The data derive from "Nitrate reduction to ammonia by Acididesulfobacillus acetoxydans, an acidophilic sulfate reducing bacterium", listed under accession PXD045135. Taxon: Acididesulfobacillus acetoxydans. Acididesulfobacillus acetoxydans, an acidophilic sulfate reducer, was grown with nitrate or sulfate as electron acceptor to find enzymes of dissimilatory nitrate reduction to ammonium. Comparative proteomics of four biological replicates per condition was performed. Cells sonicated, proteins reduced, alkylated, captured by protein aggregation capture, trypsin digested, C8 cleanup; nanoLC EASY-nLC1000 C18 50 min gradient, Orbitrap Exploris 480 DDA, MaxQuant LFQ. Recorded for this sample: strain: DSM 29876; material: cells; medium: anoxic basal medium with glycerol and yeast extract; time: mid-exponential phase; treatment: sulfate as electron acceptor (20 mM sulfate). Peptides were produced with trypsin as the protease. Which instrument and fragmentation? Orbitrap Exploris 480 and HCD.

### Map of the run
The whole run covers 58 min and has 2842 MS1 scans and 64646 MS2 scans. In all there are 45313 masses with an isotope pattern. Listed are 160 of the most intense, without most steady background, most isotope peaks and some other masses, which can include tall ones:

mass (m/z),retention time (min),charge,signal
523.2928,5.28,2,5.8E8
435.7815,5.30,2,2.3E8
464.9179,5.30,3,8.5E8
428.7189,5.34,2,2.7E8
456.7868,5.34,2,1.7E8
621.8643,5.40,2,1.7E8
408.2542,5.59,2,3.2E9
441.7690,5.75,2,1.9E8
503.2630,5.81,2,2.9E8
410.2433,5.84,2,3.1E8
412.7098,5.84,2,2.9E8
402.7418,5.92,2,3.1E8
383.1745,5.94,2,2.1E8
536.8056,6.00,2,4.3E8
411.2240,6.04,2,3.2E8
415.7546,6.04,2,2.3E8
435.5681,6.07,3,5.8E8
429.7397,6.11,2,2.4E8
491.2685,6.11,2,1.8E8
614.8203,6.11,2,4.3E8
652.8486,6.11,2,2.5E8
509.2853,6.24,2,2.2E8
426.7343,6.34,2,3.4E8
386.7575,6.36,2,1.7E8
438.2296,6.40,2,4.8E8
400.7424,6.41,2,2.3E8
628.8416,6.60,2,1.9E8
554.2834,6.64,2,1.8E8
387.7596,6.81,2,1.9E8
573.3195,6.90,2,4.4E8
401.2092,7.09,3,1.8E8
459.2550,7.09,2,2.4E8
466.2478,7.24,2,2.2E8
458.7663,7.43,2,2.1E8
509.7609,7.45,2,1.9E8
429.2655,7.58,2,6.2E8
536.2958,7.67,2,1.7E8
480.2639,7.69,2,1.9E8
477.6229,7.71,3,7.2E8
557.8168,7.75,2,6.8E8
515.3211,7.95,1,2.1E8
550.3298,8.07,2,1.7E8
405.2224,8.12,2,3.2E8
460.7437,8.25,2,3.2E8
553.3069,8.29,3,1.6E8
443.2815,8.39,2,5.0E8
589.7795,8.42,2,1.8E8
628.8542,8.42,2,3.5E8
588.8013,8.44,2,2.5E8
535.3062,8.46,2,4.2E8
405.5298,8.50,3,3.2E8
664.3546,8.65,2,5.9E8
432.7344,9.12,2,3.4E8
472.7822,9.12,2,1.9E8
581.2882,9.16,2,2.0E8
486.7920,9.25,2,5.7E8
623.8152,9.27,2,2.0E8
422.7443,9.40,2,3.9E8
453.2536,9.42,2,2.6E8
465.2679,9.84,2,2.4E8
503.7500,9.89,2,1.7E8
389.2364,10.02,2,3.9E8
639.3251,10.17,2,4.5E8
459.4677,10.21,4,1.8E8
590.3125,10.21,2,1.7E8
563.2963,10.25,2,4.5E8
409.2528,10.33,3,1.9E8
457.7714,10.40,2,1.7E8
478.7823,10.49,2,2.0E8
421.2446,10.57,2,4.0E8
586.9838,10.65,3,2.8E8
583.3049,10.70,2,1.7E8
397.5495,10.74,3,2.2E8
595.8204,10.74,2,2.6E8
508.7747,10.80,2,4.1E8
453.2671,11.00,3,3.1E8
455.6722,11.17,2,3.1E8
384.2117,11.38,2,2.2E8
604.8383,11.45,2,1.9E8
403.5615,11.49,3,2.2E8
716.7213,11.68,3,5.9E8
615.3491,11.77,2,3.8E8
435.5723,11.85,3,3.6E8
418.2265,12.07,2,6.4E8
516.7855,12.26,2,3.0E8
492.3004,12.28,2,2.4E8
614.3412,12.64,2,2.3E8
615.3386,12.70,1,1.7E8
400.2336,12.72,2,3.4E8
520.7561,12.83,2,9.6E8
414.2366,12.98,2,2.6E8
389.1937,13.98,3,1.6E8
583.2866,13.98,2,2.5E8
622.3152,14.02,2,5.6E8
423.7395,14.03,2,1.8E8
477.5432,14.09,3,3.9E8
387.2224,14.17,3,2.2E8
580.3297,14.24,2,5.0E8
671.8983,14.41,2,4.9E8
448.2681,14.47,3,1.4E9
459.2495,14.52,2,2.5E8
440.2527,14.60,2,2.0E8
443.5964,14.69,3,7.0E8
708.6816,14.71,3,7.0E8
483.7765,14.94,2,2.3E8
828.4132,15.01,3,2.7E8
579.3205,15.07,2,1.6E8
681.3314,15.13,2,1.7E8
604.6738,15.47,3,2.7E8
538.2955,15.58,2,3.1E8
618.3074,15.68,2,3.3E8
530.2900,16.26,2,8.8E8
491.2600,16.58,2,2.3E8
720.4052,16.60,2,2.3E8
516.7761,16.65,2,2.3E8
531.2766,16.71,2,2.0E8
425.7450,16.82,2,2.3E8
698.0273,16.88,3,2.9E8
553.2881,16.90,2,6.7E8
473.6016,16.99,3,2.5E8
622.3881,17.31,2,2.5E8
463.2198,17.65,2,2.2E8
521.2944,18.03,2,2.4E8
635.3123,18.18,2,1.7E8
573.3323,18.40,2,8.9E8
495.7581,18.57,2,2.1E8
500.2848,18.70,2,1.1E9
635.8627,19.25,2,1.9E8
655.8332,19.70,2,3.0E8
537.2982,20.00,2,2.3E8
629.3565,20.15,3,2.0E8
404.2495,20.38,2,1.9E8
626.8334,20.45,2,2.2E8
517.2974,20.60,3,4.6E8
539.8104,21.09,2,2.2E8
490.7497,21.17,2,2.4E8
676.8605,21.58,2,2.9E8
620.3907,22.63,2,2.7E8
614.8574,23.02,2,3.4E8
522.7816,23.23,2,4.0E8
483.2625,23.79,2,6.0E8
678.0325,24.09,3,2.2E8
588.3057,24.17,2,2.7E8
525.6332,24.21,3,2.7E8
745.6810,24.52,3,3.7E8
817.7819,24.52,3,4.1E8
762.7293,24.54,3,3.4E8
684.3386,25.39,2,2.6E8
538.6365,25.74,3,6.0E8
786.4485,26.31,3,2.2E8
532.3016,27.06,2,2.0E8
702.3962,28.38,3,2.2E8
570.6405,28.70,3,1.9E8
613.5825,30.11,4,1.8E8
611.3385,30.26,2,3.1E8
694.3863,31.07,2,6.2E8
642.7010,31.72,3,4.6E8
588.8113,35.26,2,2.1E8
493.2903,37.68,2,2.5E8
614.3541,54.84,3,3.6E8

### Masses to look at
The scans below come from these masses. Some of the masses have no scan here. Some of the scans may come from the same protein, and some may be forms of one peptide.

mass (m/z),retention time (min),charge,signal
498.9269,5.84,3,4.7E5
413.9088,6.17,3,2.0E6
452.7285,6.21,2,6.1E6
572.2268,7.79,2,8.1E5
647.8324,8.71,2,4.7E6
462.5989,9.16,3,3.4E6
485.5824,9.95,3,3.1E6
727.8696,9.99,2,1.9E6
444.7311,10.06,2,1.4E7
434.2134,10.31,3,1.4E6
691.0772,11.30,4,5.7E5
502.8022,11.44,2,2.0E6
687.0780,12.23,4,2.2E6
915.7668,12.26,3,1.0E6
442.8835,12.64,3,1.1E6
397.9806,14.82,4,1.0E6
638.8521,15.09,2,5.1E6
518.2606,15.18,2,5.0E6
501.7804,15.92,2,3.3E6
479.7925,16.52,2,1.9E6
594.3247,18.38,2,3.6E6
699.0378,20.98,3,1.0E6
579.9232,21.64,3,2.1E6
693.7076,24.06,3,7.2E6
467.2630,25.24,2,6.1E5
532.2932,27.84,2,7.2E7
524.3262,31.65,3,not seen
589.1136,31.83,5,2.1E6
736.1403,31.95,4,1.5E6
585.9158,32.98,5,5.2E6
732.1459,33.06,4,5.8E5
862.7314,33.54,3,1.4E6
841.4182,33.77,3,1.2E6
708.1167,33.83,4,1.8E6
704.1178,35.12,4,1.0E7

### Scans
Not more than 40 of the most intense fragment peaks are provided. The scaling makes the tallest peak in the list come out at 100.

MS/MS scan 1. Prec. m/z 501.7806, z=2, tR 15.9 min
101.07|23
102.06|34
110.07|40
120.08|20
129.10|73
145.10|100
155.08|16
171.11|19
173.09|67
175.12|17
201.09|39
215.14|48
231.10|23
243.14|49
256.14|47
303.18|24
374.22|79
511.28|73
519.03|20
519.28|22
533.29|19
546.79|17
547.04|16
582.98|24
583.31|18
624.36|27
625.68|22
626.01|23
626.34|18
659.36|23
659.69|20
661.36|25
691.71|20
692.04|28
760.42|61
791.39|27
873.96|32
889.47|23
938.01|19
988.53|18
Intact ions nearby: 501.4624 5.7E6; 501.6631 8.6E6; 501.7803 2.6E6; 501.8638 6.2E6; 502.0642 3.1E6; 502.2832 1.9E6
Candidates, best first:
1. LEVQELSGK (prob. 99%)
From: Pyridoxamine 5'-phosphate oxidase (DEACI_1155, A0A8S0WWX2)
Identified fragments: y(1)-H2O 129.10; y(7) 760.42; b(2) 243.14; a(2) 215.14; immonium E 102.06; y(6) 661.36; immonium Q 101.07; y(8) 889.47; y(5) 533.29
Likely also present: TAEEPTKGELRDGKGYFLHAGAR, 5+, precursor 501.46. Ions: b(2) 173.09; y(1) 175.12; y(3) 303.18; y(4) 374.22; y(5) 511.28; y(6) 624.36

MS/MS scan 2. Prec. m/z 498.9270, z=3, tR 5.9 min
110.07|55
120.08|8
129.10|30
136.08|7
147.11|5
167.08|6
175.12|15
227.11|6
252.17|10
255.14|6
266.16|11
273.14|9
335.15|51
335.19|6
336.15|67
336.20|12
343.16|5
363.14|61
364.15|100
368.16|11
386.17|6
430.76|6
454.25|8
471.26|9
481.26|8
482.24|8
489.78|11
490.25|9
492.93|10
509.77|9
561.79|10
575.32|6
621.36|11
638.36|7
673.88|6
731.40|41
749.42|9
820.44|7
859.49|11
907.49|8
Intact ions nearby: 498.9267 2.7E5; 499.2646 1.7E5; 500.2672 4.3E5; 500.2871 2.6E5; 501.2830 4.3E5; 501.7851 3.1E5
Candidates, best first:
1. QMLSQSAQSAKSTK (prob. 99%)
From: Ferritin-related protein (DEACI_2869, A0A8S0XC94)
Identified fragments: y(7)-H2O 731.40; y(1)-H2O 129.10; y(6) 621.36; p-H2O+++ 492.93; y(11)++ 561.79; y(10)-NH3++ 509.77; y(7) 749.42; y(9)++ 454.25; y(9) 907.49; y(3) 335.19; y(1) 147.11

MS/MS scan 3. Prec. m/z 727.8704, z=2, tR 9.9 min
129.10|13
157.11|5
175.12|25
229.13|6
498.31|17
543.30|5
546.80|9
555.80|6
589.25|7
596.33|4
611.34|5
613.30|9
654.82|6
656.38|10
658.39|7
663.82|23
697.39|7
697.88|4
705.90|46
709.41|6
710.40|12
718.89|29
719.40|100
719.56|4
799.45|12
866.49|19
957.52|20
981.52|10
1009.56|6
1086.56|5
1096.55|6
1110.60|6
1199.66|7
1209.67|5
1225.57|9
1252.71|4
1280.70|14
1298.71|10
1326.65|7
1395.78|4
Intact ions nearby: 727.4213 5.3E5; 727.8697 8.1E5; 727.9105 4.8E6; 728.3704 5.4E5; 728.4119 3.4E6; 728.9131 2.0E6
Candidates, best first:
1. KTEDDHAQELLR (prob. 99%)
From: Pyridoxamine 5'-phosphate oxidase (DEACI_1155, A0A8S0WWX2)
Identified fragments: y(1) 175.12; y(11)++ 663.82; y(7) 866.49; y(8) 981.52; y(10)++ 613.30; y(10) 1225.57; y(11) 1326.65; b(5) 589.25; y(5) 658.39; y(9) 1096.55; y(11)-H2O++ 654.82; y(1)-H2O 157.11

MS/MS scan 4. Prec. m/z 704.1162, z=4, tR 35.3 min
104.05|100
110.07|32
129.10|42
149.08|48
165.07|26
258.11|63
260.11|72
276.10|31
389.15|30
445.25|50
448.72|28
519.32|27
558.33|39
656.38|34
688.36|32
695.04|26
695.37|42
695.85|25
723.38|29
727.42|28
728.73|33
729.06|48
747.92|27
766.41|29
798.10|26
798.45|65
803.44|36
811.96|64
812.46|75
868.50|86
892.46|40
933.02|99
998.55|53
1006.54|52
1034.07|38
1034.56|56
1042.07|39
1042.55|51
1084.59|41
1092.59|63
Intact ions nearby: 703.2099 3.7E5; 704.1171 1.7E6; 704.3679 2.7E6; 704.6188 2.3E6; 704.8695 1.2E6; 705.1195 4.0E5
Candidates, best first:
1. MQEQITAM[+15.9949]ELQNLREAIAAHTLSAK (prob. 85%)
2. M[+15.9949]QEQITAMELQNLREAIAAHTLSAK (prob. 15%)
From: Ferritin-related protein (DEACI_2869, A0A8S0XC94)
Identified fragments (top candidate): immonium M 104.05; y(17)++ 933.02; y(16)++ 868.50; y(15)++ M+1 812.46; b(2) 260.11; y(8) 798.45; y(15)++ 811.96; y(20)++ 1092.59; int. QE 258.11; y(18)++ 1006.54; y(20)+++ M+1 729.06; y(19)+++ M+1 695.37; y(1)-H2O 129.10; y(15)-NH3++ 803.44; y(6) 656.38; y(20)+++ 728.73; immonium H 110.07; b(3) 389.15; y(21)+++ 766.41; y(7) 727.42; y(5) 519.32; y(14)++ 747.92; y(19)+++ 695.04

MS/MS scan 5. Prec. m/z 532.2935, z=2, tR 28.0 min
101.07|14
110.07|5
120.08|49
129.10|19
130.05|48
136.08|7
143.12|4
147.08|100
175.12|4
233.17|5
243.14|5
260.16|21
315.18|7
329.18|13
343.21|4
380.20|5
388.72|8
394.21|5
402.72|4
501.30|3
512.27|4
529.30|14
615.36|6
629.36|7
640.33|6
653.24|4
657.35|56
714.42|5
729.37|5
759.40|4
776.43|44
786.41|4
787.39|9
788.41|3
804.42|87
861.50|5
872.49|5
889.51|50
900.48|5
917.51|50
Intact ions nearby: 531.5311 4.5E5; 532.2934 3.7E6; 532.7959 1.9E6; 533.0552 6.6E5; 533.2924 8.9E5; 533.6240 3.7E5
Candidates, best first:
1. QRLMQFLQ (prob. 99%)
From: Ferritin-related protein (DEACI_2869, A0A8S0XC94)
Identified fragments: y(1) 147.08; b(6) 804.42; b(5) 657.35; a(7) 889.51; b(7) 917.51; immonium F 120.08; y(1)-NH3 130.05; a(6) 776.43; y(2) 260.16; a(1) 101.07; b(4) 529.30; b(5)++ 329.18; b(6)-NH3 787.39; a(5) 629.36; b(5)-NH3 640.33; b(7)-NH3 900.48; b(6)-NH3++ 394.21; y(2)-NH3 243.14; b(6)++ 402.72; b(6)-H2O 786.41; b(4)-NH3 512.27; a(4) 501.30

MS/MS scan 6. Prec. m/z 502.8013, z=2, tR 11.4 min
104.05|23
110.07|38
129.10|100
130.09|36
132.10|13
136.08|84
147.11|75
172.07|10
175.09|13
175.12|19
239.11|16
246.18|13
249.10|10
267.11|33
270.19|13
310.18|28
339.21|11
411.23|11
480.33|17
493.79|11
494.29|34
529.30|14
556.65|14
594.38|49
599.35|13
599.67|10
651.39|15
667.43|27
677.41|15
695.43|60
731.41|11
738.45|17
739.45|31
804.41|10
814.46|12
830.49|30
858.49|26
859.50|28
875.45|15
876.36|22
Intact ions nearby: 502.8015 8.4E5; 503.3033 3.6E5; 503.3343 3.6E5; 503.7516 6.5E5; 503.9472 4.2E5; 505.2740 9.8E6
Candidates, best first:
1. RLPLNTYK (prob. 99%)
From: DNA gyrase subunit A (gyrA, A0A8S0Y1R4)
Identified fragments: y(1)-H2O 129.10; immonium Y 136.08; y(1) 147.11; b(6) 695.43; b(5) 594.38; y(1)-NH3 130.09; p-NH3++ 494.29; y(7)-H2O 830.49; y(2) 310.18; b(7) M+1 859.50; a(6) 667.43; b(7) 858.49; b(4) 480.33; b(6)-H2O 677.41; b(2) 270.19; b(6)-H2O++ 339.21; p-H2O++ 493.79; y(3) 411.23

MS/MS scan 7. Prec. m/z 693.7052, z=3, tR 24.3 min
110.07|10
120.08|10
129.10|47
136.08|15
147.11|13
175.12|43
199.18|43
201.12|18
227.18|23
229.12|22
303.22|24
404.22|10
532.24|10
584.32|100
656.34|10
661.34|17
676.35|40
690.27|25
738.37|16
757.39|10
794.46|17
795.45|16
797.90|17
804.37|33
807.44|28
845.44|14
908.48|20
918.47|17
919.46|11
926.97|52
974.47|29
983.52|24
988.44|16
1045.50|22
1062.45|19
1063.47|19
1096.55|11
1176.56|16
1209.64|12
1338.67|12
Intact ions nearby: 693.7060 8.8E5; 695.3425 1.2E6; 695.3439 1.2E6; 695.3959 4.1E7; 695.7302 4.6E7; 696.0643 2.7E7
Candidates, best first:
1. ILYTLHELGMTPNKAYSK (prob. 99%)
From: DNA gyrase subunit A (gyrA, A0A8S0Y1R4)
Identified fragments: y(16)++ 926.97; y(1)-H2O 129.10; a(2) 199.18; y(7) 807.44; y(17)++ 983.52; b(2) 227.18; y(8) 908.48; y(13)++ 738.37; immonium Y 136.08; y(15)++ 845.44; y(1) 147.11; y(11) 1209.64; y(12) 1338.67; y(10) 1096.55; immonium H 110.07; y(7)++ 404.22

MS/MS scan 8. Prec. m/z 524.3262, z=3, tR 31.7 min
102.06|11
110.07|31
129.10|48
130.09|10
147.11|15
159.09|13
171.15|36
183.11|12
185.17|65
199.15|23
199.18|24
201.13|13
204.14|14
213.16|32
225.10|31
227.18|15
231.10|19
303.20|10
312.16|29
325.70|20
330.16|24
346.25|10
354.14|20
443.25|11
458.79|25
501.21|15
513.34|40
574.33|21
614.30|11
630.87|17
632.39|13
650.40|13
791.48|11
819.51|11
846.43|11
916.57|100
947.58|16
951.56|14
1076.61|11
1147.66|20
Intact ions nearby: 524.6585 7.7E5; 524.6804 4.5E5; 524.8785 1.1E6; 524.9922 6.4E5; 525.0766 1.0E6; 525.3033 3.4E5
Candidates, best first:
1. IVVTEIPFLVNKAK (prob. 90%)
From: DNA gyrase subunit A (gyrA, A0A8S0Y1R4)
Identified fragments: y(8) 916.57; a(2) 185.17; y(1)-H2O 129.10; b(2) 213.16; y(8)++ 458.79; y(1) 147.11; y(2)-NH3 201.13; int. VTEI 443.25; immonium E 102.06; y(7) 819.51; y(1)-NH3 130.09; y(3) 346.25

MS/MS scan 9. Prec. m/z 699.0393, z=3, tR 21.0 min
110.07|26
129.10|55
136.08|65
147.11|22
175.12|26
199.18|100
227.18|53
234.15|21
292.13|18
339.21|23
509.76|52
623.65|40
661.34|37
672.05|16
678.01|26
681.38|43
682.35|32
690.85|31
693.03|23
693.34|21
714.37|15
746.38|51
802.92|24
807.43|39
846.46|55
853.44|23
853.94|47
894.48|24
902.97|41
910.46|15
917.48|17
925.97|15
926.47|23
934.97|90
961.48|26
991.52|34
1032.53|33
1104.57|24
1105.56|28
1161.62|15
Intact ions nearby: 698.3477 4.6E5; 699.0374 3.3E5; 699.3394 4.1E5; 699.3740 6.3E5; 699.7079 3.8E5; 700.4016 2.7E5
Against scan 7, the neutral mass is about 16.00 Da heavier. The peaks in common include scan 7's b(2), y(1) and y(7). Shifted by that mass, divided by the ion's charge: that scan's y(13)++ to 746.38, y(15)++ to 853.44, y(16)++ to 934.97, y(17)++ to 991.52.
Candidates, best first:
1. ILYTLHELGM[+15.9949]TPNKAYSK (prob. 90%)
From: DNA gyrase subunit A (gyrA, A0A8S0Y1R4)
Identified fragments: a(2) 199.18; y(16)++ 934.97; immonium Y 136.08; y(1)-H2O 129.10; b(2) 227.18; y(13)++ 746.38; y(7) 807.43; int. PNKAYS 661.34; y(17)++ 991.52; immonium H 110.07; y(14)++ 802.92; y(16)-NH3++ 926.47; p-H2O+++ 693.03; y(15)++ 853.44; y(1) 147.11; y(2) 234.15; y(13)-CH4SO++ 714.37; y(16)-H2O++ 925.97

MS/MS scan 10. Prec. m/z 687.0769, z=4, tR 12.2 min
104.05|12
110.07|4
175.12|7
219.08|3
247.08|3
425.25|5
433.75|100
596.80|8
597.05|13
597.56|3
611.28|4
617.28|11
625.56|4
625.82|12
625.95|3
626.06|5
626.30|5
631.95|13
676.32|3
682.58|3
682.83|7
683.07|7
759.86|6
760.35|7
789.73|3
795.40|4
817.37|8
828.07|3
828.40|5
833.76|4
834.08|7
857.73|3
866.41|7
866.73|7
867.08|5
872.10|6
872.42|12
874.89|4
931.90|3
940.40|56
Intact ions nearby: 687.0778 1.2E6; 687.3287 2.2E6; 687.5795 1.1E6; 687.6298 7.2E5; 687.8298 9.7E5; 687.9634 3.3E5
Candidates, best first:
1. MDDGSNYEGRGTERPVDPSHLTRR (prob. 60%)
From: G5 domain protein (DEACI_0788, A0A8S0VYA3), if the peptide is right
Identified fragments: y(7)++ 433.75; b(17)++ 940.40; y(21)++++ M+1 597.05; y(22)++++ M+1 625.82; immonium M 104.05; y(21)++++ 596.80; y(1) 175.12; p-NH3++++ M+1 683.07; p-NH3++++ 682.83; y(7)-NH3++ 425.25; y(22)++++ M+2 626.06; y(22)++++ 625.56; immonium H 110.07; y(21)+++ 795.40; b(23)+++ 857.73; b(2) 247.08; p-H2O++++ 682.58; a(2) 219.08

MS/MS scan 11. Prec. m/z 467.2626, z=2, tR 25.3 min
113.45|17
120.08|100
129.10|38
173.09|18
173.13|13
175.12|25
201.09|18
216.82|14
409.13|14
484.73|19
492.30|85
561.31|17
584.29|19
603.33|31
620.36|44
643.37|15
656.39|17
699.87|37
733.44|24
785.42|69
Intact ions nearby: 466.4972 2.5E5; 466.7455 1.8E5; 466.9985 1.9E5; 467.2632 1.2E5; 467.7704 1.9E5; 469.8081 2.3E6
Candidates, best first:
1. EALQGFLR (prob. 99%)
From: Pyridoxamine 5'-phosphate oxidase (DEACI_1155, A0A8S0WWX2)
Identified fragments: immonium F 120.08; y(4) 492.30; y(5) 620.36; y(5)-NH3 603.33; y(1) 175.12; y(6) 733.44; b(2) 201.09; a(2) 173.09

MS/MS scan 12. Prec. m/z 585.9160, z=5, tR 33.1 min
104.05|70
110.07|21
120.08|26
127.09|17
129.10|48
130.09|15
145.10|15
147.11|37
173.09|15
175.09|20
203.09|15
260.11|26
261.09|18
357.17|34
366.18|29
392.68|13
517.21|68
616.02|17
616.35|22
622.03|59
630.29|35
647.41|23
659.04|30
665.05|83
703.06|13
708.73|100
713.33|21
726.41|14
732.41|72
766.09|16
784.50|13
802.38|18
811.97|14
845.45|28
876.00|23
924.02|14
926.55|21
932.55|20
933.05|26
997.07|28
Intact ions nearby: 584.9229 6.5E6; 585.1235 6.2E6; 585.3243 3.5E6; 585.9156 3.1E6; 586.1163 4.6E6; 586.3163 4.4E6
Against scan 4, this peptide measures about 112.11 Da heavier. Recurring here: that scan's b(2). Moved by the same mass, divided by the ion's charge: that scan's y(19)+++ to 732.41 (y(20)+++ here), y(20)+++ to 766.09 (y(21)+++ here).
Candidates, best first:
1. MQEQITAMELQNLREAIAAHTLSAKK (prob. 99%)
From: Ferritin-related protein (DEACI_2869, A0A8S0XC94)
Identified fragments: y(19)+++ 708.73; y(18)+++ 665.05; y(20)+++ 732.41; immonium M 104.05; b(4) 517.21; y(17)+++ 622.03; y(1)-H2O 129.10; y(1) 147.11; b(5) 630.29; y(18)++ 997.07; y(17)++ M+1 933.05; b(2) 260.11; y(6) 647.41; y(16)++ 876.00; immonium H 110.07; y(9) 926.55; b(6)-H2O 713.33; y(17)++ 932.55; int. AM-CO 175.09; b(7) 802.38; int. ME 261.09; y(21)+++ 766.09; y(4)+++ 145.10; y(1)-NH3 130.09; int. AM 203.09; int. TA 173.09; y(15)++ 811.97

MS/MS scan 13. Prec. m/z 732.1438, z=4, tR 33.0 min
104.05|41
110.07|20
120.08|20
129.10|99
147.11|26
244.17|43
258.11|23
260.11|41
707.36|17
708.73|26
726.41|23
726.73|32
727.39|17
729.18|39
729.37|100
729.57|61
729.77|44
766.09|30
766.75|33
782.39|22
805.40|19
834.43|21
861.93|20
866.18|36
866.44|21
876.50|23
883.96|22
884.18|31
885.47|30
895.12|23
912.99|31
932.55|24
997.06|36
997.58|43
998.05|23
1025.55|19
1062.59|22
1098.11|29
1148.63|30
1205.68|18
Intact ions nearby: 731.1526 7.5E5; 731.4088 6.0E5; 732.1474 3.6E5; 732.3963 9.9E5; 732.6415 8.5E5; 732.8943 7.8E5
The same neutral mass as scan 12, in a different charge state and at about the same time. The peaks in common include that scan's b(2), y(1), y(17)++, y(18)++, y(19)+++ and y(21)+++.
Candidates, best first:
1. MQEQITAMELQNLREAIAAHTLSAKK (prob. 90%)
From: Ferritin-related protein (DEACI_2869, A0A8S0XC94)
Identified fragments: y(1)-H2O 129.10; immonium M 104.05; b(2) 260.11; y(18)++ 997.06; y(21)+++ 766.09; y(21)++ 1148.63; y(20)++ 1098.11; y(1) 147.11; y(19)+++ 708.73; y(17)++ 932.55; y(19)++ 1062.59; immonium H 110.07

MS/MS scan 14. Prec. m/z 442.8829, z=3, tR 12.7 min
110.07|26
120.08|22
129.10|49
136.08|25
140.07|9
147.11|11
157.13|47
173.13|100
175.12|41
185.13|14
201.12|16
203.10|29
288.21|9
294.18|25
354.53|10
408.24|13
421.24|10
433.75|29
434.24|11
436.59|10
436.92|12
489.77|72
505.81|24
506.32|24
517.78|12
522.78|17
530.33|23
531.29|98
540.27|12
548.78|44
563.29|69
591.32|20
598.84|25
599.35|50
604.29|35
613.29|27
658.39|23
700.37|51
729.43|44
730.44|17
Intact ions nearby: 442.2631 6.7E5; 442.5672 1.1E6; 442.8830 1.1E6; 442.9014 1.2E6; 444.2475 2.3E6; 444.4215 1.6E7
Compared with scan 3, this peptide measures about 128.10 Da lighter. Shared peaks include that scan's y(1), y(5) and y(10)++.
Candidates, best first:
1. TEDDHAQELLR (prob. 99%)
From: Pyridoxamine 5'-phosphate oxidase (DEACI_1155, A0A8S0WWX2)
Identified fragments: y(9)++ 548.78; y(6) 729.43; y(1) 175.12; y(10)-H2O++ 604.29; y(7)++ 433.75; a(2) 203.10; y(10)++ 613.29; immonium H 110.07; y(5) 658.39; y(4) 530.33; y(9)-NH3++ 540.27; y(2) 288.21

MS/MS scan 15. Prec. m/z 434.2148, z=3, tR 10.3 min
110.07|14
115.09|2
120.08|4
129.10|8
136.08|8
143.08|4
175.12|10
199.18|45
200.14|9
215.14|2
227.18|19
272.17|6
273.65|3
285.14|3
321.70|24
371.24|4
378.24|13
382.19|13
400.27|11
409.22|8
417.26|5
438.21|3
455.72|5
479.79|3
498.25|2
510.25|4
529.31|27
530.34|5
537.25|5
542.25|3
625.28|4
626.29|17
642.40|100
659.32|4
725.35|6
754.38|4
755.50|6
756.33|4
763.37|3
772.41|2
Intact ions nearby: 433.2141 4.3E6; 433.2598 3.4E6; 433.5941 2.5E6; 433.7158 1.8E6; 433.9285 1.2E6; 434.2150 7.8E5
Candidates, best first:
1. NLYFHGAHEGR (prob. 99%)
From: Pyridoxamine 5'-phosphate oxidase (DEACI_1155, A0A8S0WWX2)
Identified fragments: y(6) 626.29; immonium H 110.07; y(7)++ 382.19; y(1) 175.12; a(2) 200.14; immonium Y 136.08; y(9)++ 537.25; y(8)++ 455.72; immonium F 120.08; y(7) 763.37; y(5)++ 285.14; y(4) 498.25

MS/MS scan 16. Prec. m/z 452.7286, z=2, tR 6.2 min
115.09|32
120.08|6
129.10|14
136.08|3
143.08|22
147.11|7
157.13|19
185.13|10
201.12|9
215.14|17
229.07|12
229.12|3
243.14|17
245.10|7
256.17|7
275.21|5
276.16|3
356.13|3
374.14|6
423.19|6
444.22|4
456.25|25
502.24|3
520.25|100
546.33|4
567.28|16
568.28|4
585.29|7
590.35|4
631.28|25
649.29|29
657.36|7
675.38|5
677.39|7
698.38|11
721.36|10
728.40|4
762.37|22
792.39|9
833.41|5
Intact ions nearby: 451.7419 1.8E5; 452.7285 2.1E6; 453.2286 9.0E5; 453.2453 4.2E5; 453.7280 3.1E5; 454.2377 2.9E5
Candidates, best first:
1. AAIEPM[+15.9949]EK (prob. 99%)
From: DNA gyrase subunit A (gyrA, A0A8S0Y1R4)
Identified fragments: y(4) 520.25; a(2) 115.09; y(5) 649.29; y(4)-CH4SO 456.25; y(5)-H2O 631.28; b(2) 143.08; y(6) 762.37; int. AI-CO 157.13; int. IE-CO 215.14; int. IE 243.14; y(1)-H2O 129.10; y(6)-CH4SO 698.38; int. AI 185.13; b(3) 256.17; y(1) 147.11; y(5)-CH4SO 585.29; int. PM[+15.9949] 245.10; int. EPM[+15.9949] 374.14; y(3) 423.19; y(7) 833.41; y(4)-H2O 502.24; y(2) 276.16; int. EPM[+15.9949]-H2O 356.13

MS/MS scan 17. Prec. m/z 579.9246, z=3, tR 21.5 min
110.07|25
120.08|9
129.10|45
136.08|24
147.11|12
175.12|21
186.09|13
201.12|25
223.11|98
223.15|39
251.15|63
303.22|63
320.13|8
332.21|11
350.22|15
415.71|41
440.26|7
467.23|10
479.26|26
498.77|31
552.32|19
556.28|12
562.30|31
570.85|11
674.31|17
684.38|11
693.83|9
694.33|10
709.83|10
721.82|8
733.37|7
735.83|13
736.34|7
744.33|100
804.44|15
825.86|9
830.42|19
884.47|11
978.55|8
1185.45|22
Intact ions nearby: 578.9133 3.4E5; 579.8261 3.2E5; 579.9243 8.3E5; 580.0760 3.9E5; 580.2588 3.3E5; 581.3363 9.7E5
Candidates, best first: no peptide assigned

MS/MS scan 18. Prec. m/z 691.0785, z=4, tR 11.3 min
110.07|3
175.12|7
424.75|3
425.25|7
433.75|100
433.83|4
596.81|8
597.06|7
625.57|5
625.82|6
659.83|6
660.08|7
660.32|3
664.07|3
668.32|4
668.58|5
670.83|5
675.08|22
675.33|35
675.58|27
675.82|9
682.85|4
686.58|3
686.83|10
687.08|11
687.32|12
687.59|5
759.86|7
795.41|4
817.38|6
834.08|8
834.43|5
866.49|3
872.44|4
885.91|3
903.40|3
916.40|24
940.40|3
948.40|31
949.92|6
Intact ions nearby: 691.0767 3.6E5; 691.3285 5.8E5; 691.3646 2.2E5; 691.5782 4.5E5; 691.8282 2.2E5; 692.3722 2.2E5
Candidates, best first:
1. M[+15.9949]DDGSNYEGRGTERPVDPSHLTRR (prob. 60%)
From: G5 domain protein (DEACI_0788, A0A8S0VYA3), if the peptide is right
Identified fragments: y(7)++ 433.75; b(17)++ 948.40; p-NH3++++ M+2 687.32; p-NH3++++ M+1 687.08; p-NH3++++ 686.83; y(1) 175.12; y(7)-NH3++ 425.25; y(21)+++ 795.41; y(7) 866.49; p-H2O++++ 686.58; y(7)-H2O++ 424.75; immonium H 110.07

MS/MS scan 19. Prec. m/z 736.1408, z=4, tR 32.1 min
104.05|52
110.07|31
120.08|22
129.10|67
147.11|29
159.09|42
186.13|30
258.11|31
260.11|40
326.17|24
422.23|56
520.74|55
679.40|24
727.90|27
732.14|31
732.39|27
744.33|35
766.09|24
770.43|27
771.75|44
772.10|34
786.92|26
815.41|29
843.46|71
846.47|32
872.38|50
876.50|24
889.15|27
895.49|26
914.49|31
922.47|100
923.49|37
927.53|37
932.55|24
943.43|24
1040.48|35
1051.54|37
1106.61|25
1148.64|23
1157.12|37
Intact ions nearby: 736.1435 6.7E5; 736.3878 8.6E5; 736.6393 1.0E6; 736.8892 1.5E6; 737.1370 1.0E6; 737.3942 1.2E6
Relative to scan 13, the neutral mass is about 15.99 Da heavier. The peaks in common include scan 13's b(2), y(1) and y(17)++.
Candidates, best first:
1. MQEQITAM[+15.9949]ELQNLREAIAAHTLSAKK (prob. 60%)
From: Ferritin-related protein (DEACI_2869, A0A8S0XC94), if the peptide is right
Identified fragments: y(1)-H2O 129.10; immonium M 104.05; b(2) 260.11; immonium H 110.07; y(1) 147.11; y(17)++ 932.55; b(16)-NH3++ 943.43

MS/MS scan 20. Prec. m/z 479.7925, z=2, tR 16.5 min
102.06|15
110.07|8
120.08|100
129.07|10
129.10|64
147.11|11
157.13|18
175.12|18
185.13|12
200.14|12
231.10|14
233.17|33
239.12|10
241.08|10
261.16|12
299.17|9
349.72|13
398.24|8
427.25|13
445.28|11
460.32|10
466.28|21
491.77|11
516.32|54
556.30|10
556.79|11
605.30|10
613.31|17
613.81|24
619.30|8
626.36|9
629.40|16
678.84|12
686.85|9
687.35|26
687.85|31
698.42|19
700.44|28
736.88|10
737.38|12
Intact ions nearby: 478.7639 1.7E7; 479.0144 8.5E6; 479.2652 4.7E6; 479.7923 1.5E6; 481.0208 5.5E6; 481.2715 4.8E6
Candidates, best first: no peptide assigned

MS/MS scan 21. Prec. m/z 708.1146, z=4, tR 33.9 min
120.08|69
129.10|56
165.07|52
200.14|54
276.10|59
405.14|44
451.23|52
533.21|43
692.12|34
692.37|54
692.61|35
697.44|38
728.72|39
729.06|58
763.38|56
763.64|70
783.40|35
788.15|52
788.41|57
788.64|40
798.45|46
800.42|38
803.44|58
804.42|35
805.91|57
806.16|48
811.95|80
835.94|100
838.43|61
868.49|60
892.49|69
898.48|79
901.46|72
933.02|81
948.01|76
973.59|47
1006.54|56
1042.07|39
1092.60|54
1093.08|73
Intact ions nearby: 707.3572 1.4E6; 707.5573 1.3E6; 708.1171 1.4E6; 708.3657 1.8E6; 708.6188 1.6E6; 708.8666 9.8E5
Relative to scan 4, the neutral mass is about 15.99 Da heavier. Recurring here: scan 4's y(8), y(15)++, y(16)++, y(17)++, y(18)++ and y(20)+++. Shifted by that mass: scan 4's b(2) to 276.10, b(3) to 405.14.
Candidates, best first:
1. M[+15.9949]QEQITAM[+15.9949]ELQNLREAIAAHTLSAK (prob. 90%)
From: Ferritin-related protein (DEACI_2869, A0A8S0XC94)
Identified fragments: y(17)++ 933.02; y(15)++ 811.95; y(16)++ 868.49; b(2) 276.10; y(20)+++ M+1 729.06; y(15)-NH3++ 803.44; y(18)++ 1006.54; y(1)-H2O 129.10; y(2)-H2O 200.14; y(8) 798.45; b(3) 405.14; b(4) 533.21; y(20)+++ 728.72

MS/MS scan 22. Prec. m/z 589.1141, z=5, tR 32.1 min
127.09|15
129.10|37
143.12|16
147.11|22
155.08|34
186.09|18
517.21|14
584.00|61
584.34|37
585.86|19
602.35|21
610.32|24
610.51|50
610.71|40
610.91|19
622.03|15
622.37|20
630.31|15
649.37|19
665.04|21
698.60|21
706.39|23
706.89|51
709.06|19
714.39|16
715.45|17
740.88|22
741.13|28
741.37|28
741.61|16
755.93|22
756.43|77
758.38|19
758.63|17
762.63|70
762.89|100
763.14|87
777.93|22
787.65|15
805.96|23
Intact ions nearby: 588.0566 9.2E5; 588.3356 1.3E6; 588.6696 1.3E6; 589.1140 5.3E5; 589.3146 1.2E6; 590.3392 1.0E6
Compared with scan 12, the neutral mass is about 15.99 Da heavier. Shared peaks include scan 12's b(4), y(1), y(17)+++ and y(18)+++.
Candidates, best first:
1. MQEQITAM[+15.9949]ELQNLREAIAAHTLSAKK (prob. 55%)
From: Ferritin-related protein (DEACI_2869, A0A8S0XC94), if the peptide is right
Identified fragments: y(16)+++ 584.34; y(1)-H2O 129.10; y(1) 147.11; y(18)+++ 665.04; y(17)+++ M+1 622.37; y(17)+++ 622.03; b(4) 517.21

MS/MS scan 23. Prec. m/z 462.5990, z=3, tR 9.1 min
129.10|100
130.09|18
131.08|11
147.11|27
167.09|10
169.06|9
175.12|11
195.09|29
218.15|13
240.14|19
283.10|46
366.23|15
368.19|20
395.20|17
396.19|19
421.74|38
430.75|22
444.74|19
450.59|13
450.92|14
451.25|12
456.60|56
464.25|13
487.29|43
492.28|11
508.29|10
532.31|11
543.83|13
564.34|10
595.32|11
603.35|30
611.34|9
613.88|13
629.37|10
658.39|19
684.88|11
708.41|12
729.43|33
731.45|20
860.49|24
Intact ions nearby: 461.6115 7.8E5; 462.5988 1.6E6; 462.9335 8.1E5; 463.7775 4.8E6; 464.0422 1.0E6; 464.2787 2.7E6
Candidates, best first:
1. QGNLIEKAEQKK (prob. 99%)
From: G5 domain protein (DEACI_0788, A0A8S0VYA3)
Identified fragments: y(1)-H2O 129.10; p-H2O+++ 456.60; b(3)-NH3 283.10; y(8)++ 487.29; y(7)-H2O++ 421.74; y(5) 603.35; y(1) 147.11; y(7) 860.49; y(7)++ 430.75; y(6) 731.45; b(4)-NH3 396.19; y(1)-NH3 130.09; b(4)-H2O 395.20; y(6)++ 366.23; y(9)++ 543.83; y(4) 532.31; y(11)++ 629.37; b(5)-H2O 508.29; b(11)-H2O++ 611.34; b(2)-NH3 169.06

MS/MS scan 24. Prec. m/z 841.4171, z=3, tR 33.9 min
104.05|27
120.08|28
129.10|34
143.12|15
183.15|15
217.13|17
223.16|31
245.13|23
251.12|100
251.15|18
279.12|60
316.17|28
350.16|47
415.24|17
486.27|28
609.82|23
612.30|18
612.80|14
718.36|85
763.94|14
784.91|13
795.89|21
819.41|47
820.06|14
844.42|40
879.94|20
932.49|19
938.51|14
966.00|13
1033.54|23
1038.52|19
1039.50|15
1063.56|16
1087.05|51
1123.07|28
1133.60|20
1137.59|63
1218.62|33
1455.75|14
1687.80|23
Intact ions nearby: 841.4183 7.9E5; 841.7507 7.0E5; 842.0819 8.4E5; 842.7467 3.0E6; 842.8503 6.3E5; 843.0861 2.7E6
Candidates, best first:
1. MFAPFAVAPHDASFTITPQNTMK (prob. 90%)
From: G5 domain protein (DEACI_0788, A0A8S0VYA3)
Identified fragments: a(2) 251.12; y(6) 718.36; b(2) 279.12; y(20)++ 1087.05; b(3) 350.16; y(7) 819.41; y(15)++ 844.42; y(1)-H2O 129.10; immonium F 120.08; b(21)++ 1123.07; int. FAP 316.17; int. PFAVA 486.27; immonium M 104.05; y(9) 1033.54; int. PF 245.13; b(15)++ 795.89; y(16)++ 879.94; b(9) 932.49; y(19)++ 1038.52; int. PF-CO 217.13; int. PFAV 415.24

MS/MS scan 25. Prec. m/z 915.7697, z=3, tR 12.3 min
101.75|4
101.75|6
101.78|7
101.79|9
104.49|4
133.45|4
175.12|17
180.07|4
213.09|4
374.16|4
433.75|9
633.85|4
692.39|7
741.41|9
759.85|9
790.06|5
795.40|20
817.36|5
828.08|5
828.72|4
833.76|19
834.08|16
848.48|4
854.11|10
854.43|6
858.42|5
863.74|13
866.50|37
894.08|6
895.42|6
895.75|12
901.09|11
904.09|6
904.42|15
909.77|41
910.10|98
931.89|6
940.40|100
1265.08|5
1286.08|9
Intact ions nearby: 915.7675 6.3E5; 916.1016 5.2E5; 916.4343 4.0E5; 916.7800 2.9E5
Candidates, best first:
1. MDDGSNYEGRGTERPVDPSHLTRR (prob. 60%)
From: G5 domain protein (DEACI_0788, A0A8S0VYA3), if the peptide is right
Identified fragments: b(17)++ 940.40; p-NH3+++ 910.10; p-H2O+++ 909.77; y(7) 866.50; y(21)+++ 795.40; y(1) 175.12; b(23)++ 1286.08; y(7)++ 433.75; int. PSHLTR 692.39; b(17)-NH3++ 931.89; y(7)-H2O 848.48; int. DP 213.09

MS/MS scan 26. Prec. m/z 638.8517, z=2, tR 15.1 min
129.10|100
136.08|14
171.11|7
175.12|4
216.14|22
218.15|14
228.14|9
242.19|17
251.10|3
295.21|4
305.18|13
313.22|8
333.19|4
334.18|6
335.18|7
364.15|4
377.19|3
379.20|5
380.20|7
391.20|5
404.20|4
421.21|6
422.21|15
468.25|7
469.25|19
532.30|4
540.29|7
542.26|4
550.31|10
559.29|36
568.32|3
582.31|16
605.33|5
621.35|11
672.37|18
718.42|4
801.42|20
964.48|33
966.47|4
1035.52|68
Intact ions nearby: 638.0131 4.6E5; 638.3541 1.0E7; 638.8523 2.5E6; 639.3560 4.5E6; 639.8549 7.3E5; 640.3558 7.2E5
Candidates, best first:
1. LKAYEIPEASR (prob. 99%)
From: DNA gyrase subunit A (gyrA, A0A8S0Y1R4)
Identified fragments: y(9) 1035.52; y(5) 559.29; y(8) 964.48; y(7) 801.42; y(6) 672.37; b(2) 242.19; y(10)++ 582.31; immonium Y 136.08; b(3) 313.22; b(5) 605.33; y(1) 175.12; int. AYE 364.15; b(6) 718.42; b(3)-H2O 295.21; y(3) 333.19; y(5)-NH3 542.26

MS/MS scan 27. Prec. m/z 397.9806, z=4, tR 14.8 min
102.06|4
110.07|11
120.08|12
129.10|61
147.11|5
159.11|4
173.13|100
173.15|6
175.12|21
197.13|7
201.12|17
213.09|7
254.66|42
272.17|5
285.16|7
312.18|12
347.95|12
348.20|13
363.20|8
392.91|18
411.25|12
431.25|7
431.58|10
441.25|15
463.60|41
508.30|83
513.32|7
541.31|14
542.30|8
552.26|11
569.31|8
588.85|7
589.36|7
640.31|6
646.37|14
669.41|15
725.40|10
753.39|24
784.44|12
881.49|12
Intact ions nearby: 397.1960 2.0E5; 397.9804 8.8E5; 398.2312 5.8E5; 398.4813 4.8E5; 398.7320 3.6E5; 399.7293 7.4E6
Candidates, best first:
1. SLPDVRDGLKPVHR (prob. 99%)
From: DNA gyrase subunit A (gyrA, A0A8S0Y1R4)
Identified fragments: a(2) 173.13; y(4) 508.30; y(4)++ 254.66; y(12)+++ 463.60; y(1) 175.12; y(10)+++ 392.91; b(2) 201.12; y(11)++ 646.37; b(10)++ 541.31; y(12)++++ M+1 348.20; y(3) 411.25; y(2) 312.18; y(12)++++ 347.95; immonium H 110.07; y(11)+++ M+1 431.58; y(10)++ 588.85; int. PV 197.13; int. PD 213.09; y(11)+++ 431.25; int. PDVRDG 640.31

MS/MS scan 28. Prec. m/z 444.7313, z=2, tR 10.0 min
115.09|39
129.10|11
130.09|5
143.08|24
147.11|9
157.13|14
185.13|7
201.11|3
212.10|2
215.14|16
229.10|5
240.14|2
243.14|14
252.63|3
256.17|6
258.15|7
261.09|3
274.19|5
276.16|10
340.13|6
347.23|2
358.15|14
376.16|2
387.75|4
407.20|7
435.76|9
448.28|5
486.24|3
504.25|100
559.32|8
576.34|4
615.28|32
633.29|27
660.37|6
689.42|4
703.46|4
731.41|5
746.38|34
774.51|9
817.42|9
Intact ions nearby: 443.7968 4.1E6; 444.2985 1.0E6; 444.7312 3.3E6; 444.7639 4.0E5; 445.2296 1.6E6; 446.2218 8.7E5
Compared with scan 16, the neutral mass is about 15.99 Da lighter. Shared peaks include that scan's b(2), b(3), y(1) and y(2). Moved by the same mass: scan 16's y(3) to 407.20, y(4) to 504.25, y(5) to 633.29, y(6) to 746.38, y(7) to 817.42.
Candidates, best first:
1. AAIEPMEK (prob. 99%)
From: DNA gyrase subunit A (gyrA, A0A8S0Y1R4)
Identified fragments: y(4) 504.25; a(2) 115.09; y(6) 746.38; y(5)-H2O 615.28; y(5) 633.29; b(2) 143.08; int. IE-CO 215.14; int. AI-CO 157.13; int. IE 243.14; int. EPM 358.15; y(1)-H2O 129.10; y(2) 276.16; y(1) 147.11; y(7) 817.42; y(3) 407.20; int. AI 185.13; y(2)-H2O 258.15; b(3) 256.17; int. EPM-H2O 340.13; y(1)-NH3 130.09; int. PM 229.10; y(4)-H2O 486.24; int. ME 261.09; y(4)++ 252.63; int. PM-CO 201.11

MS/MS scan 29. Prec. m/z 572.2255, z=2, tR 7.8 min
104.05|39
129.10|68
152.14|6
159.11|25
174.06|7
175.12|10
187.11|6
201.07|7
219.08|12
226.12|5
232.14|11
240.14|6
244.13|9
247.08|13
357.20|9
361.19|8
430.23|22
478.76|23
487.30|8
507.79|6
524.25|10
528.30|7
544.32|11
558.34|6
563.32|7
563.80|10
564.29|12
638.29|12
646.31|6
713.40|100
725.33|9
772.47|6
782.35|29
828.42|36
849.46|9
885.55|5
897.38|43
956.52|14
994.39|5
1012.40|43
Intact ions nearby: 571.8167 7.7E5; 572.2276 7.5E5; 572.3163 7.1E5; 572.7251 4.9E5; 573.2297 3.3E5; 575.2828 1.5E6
Candidates, best first:
1. MDDGSNYEGR (prob. 99%)
From: G5 domain protein (DEACI_0788, A0A8S0VYA3)
Identified fragments: y(8) 897.38; y(9) 1012.40; immonium M 104.05; y(7) 782.35; b(2) 247.08; y(5) 638.29; a(2) 219.08; y(2) 232.14; y(4) 524.25; y(1) 175.12; y(6) 725.33; y(3) 361.19; y(9)-H2O 994.39
Likely also present: SVKDPEALQR, 2+, precursor 571.81. Ions: b(2) 187.11; b(4) 430.23; y(4) 487.30; y(6) 713.40; y(7) 828.42; y(8) 956.52

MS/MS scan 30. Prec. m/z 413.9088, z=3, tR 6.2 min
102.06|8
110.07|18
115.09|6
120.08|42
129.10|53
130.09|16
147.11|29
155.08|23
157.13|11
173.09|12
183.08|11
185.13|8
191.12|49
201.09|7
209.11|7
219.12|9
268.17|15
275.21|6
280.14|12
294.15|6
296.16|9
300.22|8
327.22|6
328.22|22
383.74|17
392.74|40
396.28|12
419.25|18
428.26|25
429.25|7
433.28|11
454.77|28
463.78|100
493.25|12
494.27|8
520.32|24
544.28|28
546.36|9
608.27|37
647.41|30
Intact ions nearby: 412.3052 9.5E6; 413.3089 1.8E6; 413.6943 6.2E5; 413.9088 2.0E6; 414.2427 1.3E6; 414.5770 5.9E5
Candidates, best first:
1. EAIAAHTLSAKK (prob. 99%)
From: Ferritin-related protein (DEACI_2869, A0A8S0XC94)
Identified fragments: y(9)++ 463.78; y(1)-H2O 129.10; y(7)++ 392.74; y(6) 647.41; y(1) 147.11; y(9)-H2O++ 454.77; y(8)++ 428.26; y(10)++ 520.32; immonium H 110.07; y(8)-H2O++ 419.25; y(7)-H2O++ 383.74; y(1)-NH3 130.09; int. AAH 280.14; a(2) 173.09; int. AI-CO 157.13; b(2)-H2O 183.08; y(4) 433.28; b(3)-H2O 296.16; y(5) 546.36; a(1) 102.06; int. AI 185.13; int. AH 209.11; b(2) 201.09; y(2) 275.21

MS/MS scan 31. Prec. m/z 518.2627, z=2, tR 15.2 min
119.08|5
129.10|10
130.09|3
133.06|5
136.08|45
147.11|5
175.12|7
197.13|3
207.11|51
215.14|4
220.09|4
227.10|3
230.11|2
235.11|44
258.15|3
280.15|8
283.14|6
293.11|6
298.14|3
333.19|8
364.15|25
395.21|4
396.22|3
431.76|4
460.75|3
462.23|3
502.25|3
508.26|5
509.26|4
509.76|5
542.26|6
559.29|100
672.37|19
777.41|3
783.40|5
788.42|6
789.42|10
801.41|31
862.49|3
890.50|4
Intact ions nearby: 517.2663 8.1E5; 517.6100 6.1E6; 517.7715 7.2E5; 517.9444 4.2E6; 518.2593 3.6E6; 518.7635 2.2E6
Against scan 26, the neutral mass is about 241.18 Da lighter. The peaks in common include that scan's y(1), y(3), y(5), y(6) and y(7). Shifted by that mass: scan 26's b(5) to 364.15 (b(3) here).
Candidates, best first:
1. AYEIPEASR (prob. 99%)
From: DNA gyrase subunit A (gyrA, A0A8S0Y1R4)
Identified fragments: y(5) 559.29; a(2) 207.11; immonium Y 136.08; b(2) 235.11; y(7) 801.41; b(3) 364.15; y(6) 672.37; y(3) 333.19; y(5)++ 280.15; y(1) 175.12; int. YE 293.11; y(5)-NH3 542.26; y(7)-H2O 783.40; p-H2O++ M+1 509.76; p-H2O++ 509.26; int. PEA 298.14; int. PE 227.10

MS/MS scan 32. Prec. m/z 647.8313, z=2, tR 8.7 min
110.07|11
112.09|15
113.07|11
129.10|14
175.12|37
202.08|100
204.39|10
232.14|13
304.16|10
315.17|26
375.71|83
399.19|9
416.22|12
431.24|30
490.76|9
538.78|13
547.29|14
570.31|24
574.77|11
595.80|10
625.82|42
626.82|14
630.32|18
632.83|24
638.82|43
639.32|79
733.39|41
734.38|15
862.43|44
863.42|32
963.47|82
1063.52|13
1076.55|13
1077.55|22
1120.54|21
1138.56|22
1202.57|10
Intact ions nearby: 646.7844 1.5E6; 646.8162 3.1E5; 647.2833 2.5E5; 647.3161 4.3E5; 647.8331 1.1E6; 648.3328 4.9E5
Candidates, best first:
1. SNLTEYRAQGR (prob. 99%)
From: DNA gyrase subunit A (gyrA, A0A8S0Y1R4)
Identified fragments: b(2) 202.08; y(6)++ 375.71; y(8)-NH3 963.47; p-NH3++ 639.32; p-H2O++ 638.82; y(1) 175.12; y(4) 431.24; b(3) 315.17; y(5)-NH3 570.31; b(10) 1120.54; immonium R-NH3 112.09; y(9)++ 547.29; y(2) 232.14; b(9) 1063.52; y(9)-NH3 1076.55; y(9)-NH3++ 538.78; b(4) 416.22; y(10)-NH3++ 595.80; b(4)-NH3 399.19; y(8)++ 490.76

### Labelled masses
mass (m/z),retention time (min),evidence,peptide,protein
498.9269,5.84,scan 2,QMLSQSAQSAKSTK,Ferritin-related protein (A0A8S0XC94)
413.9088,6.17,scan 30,EAIAAHTLSAKK,Ferritin-related protein (A0A8S0XC94)
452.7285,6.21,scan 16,AAIEPM[+15.9949]EK,gyrA
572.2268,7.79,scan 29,MDDGSNYEGR,G5 domain protein (A0A8S0VYA3)
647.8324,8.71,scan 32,SNLTEYRAQGR,gyrA
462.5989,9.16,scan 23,QGNLIEKAEQKK,G5 domain protein (A0A8S0VYA3)
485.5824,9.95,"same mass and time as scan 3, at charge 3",KTEDDHAQELLR,Pyridoxamine 5'-phosphate oxidase (A0A8S0WWX2)
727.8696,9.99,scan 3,KTEDDHAQELLR,Pyridoxamine 5'-phosphate oxidase (A0A8S0WWX2)
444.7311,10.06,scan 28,AAIEPMEK,gyrA
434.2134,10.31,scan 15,NLYFHGAHEGR,Pyridoxamine 5'-phosphate oxidase (A0A8S0WWX2)
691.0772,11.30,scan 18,M[+15.9949]DDGSNYEGRGTERPVDPSHLTRR (uncertain),"G5 domain protein (A0A8S0VYA3), if the peptide is right"
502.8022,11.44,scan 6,RLPLNTYK,gyrA
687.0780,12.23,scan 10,MDDGSNYEGRGTERPVDPSHLTRR (uncertain),"G5 domain protein (A0A8S0VYA3), if the peptide is right"
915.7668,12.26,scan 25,MDDGSNYEGRGTERPVDPSHLTRR (uncertain),"G5 domain protein (A0A8S0VYA3), if the peptide is right"
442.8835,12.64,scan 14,TEDDHAQELLR,Pyridoxamine 5'-phosphate oxidase (A0A8S0WWX2)
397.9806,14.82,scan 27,SLPDVRDGLKPVHR,gyrA
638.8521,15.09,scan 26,LKAYEIPEASR,gyrA
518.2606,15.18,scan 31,AYEIPEASR,gyrA
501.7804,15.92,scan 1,LEVQELSGK,Pyridoxamine 5'-phosphate oxidase (A0A8S0WWX2)
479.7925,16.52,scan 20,unknown,-
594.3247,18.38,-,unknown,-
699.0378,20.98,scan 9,ILYTLHELGM[+15.9949]TPNKAYSK,gyrA
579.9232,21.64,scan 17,unknown,-
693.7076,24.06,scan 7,ILYTLHELGMTPNKAYSK,gyrA
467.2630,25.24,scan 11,EALQGFLR,Pyridoxamine 5'-phosphate oxidase (A0A8S0WWX2)
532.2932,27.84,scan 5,QRLMQFLQ,Ferritin-related protein (A0A8S0XC94)
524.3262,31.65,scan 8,IVVTEIPFLVNKAK,gyrA
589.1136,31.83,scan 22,MQEQITAM[+15.9949]ELQNLREAIAAHTLSAKK (uncertain),"Ferritin-related protein (A0A8S0XC94), if the peptide is right"
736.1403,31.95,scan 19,MQEQITAM[+15.9949]ELQNLREAIAAHTLSAKK (uncertain),"Ferritin-related protein (A0A8S0XC94), if the peptide is right"
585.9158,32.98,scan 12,MQEQITAMELQNLREAIAAHTLSAKK,Ferritin-related protein (A0A8S0XC94)
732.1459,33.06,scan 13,MQEQITAMELQNLREAIAAHTLSAKK,Ferritin-related protein (A0A8S0XC94)
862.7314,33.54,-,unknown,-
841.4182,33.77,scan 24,MFAPFAVAPHDASFTITPQNTMK,G5 domain protein (A0A8S0VYA3)
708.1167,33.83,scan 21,M[+15.9949]QEQITAM[+15.9949]ELQNLREAIAAHTLSAK,Ferritin-related protein (A0A8S0XC94)
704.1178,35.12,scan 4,MQEQITAM[+15.9949]ELQNLREAIAAHTLSAK (site uncertain),Ferritin-related protein (A0A8S0XC94)

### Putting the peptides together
- Scans 1, 3, 11, 14 and 15: 5 peptides of Pyridoxamine 5'-phosphate oxidase (DEACI_1155, A0A8S0WWX2). These scans cover residues 11-22, 51-61, 110-117 and 143-151 of its 154 residues.
- Scans 2, 4, 5, 12, 13, 21 and 30: 5 peptides of Ferritin-related protein (DEACI_2869, A0A8S0XC94). These scans cover residues 1-26 and 41-62 of its 62 residues. Scans 19 and 22 may belong here too.
- Scans 6, 7, 8, 9, 16, 26, 27, 28, 31 and 32: 8 peptides of DNA gyrase subunit A (gyrA, A0A8S0Y1R4). These scans cover residues 35-48, 50-67, 248-255, 261-274, 519-526, 570-580 and 724-734 of its 831 residues.
- Scans 23, 24 and 29: 3 peptides of G5 domain protein (DEACI_0788, A0A8S0VYA3). These scans cover residues 1-10, 159-170 and 196-218 of its 502 residues. Scans 10, 18 and 25 may belong here too.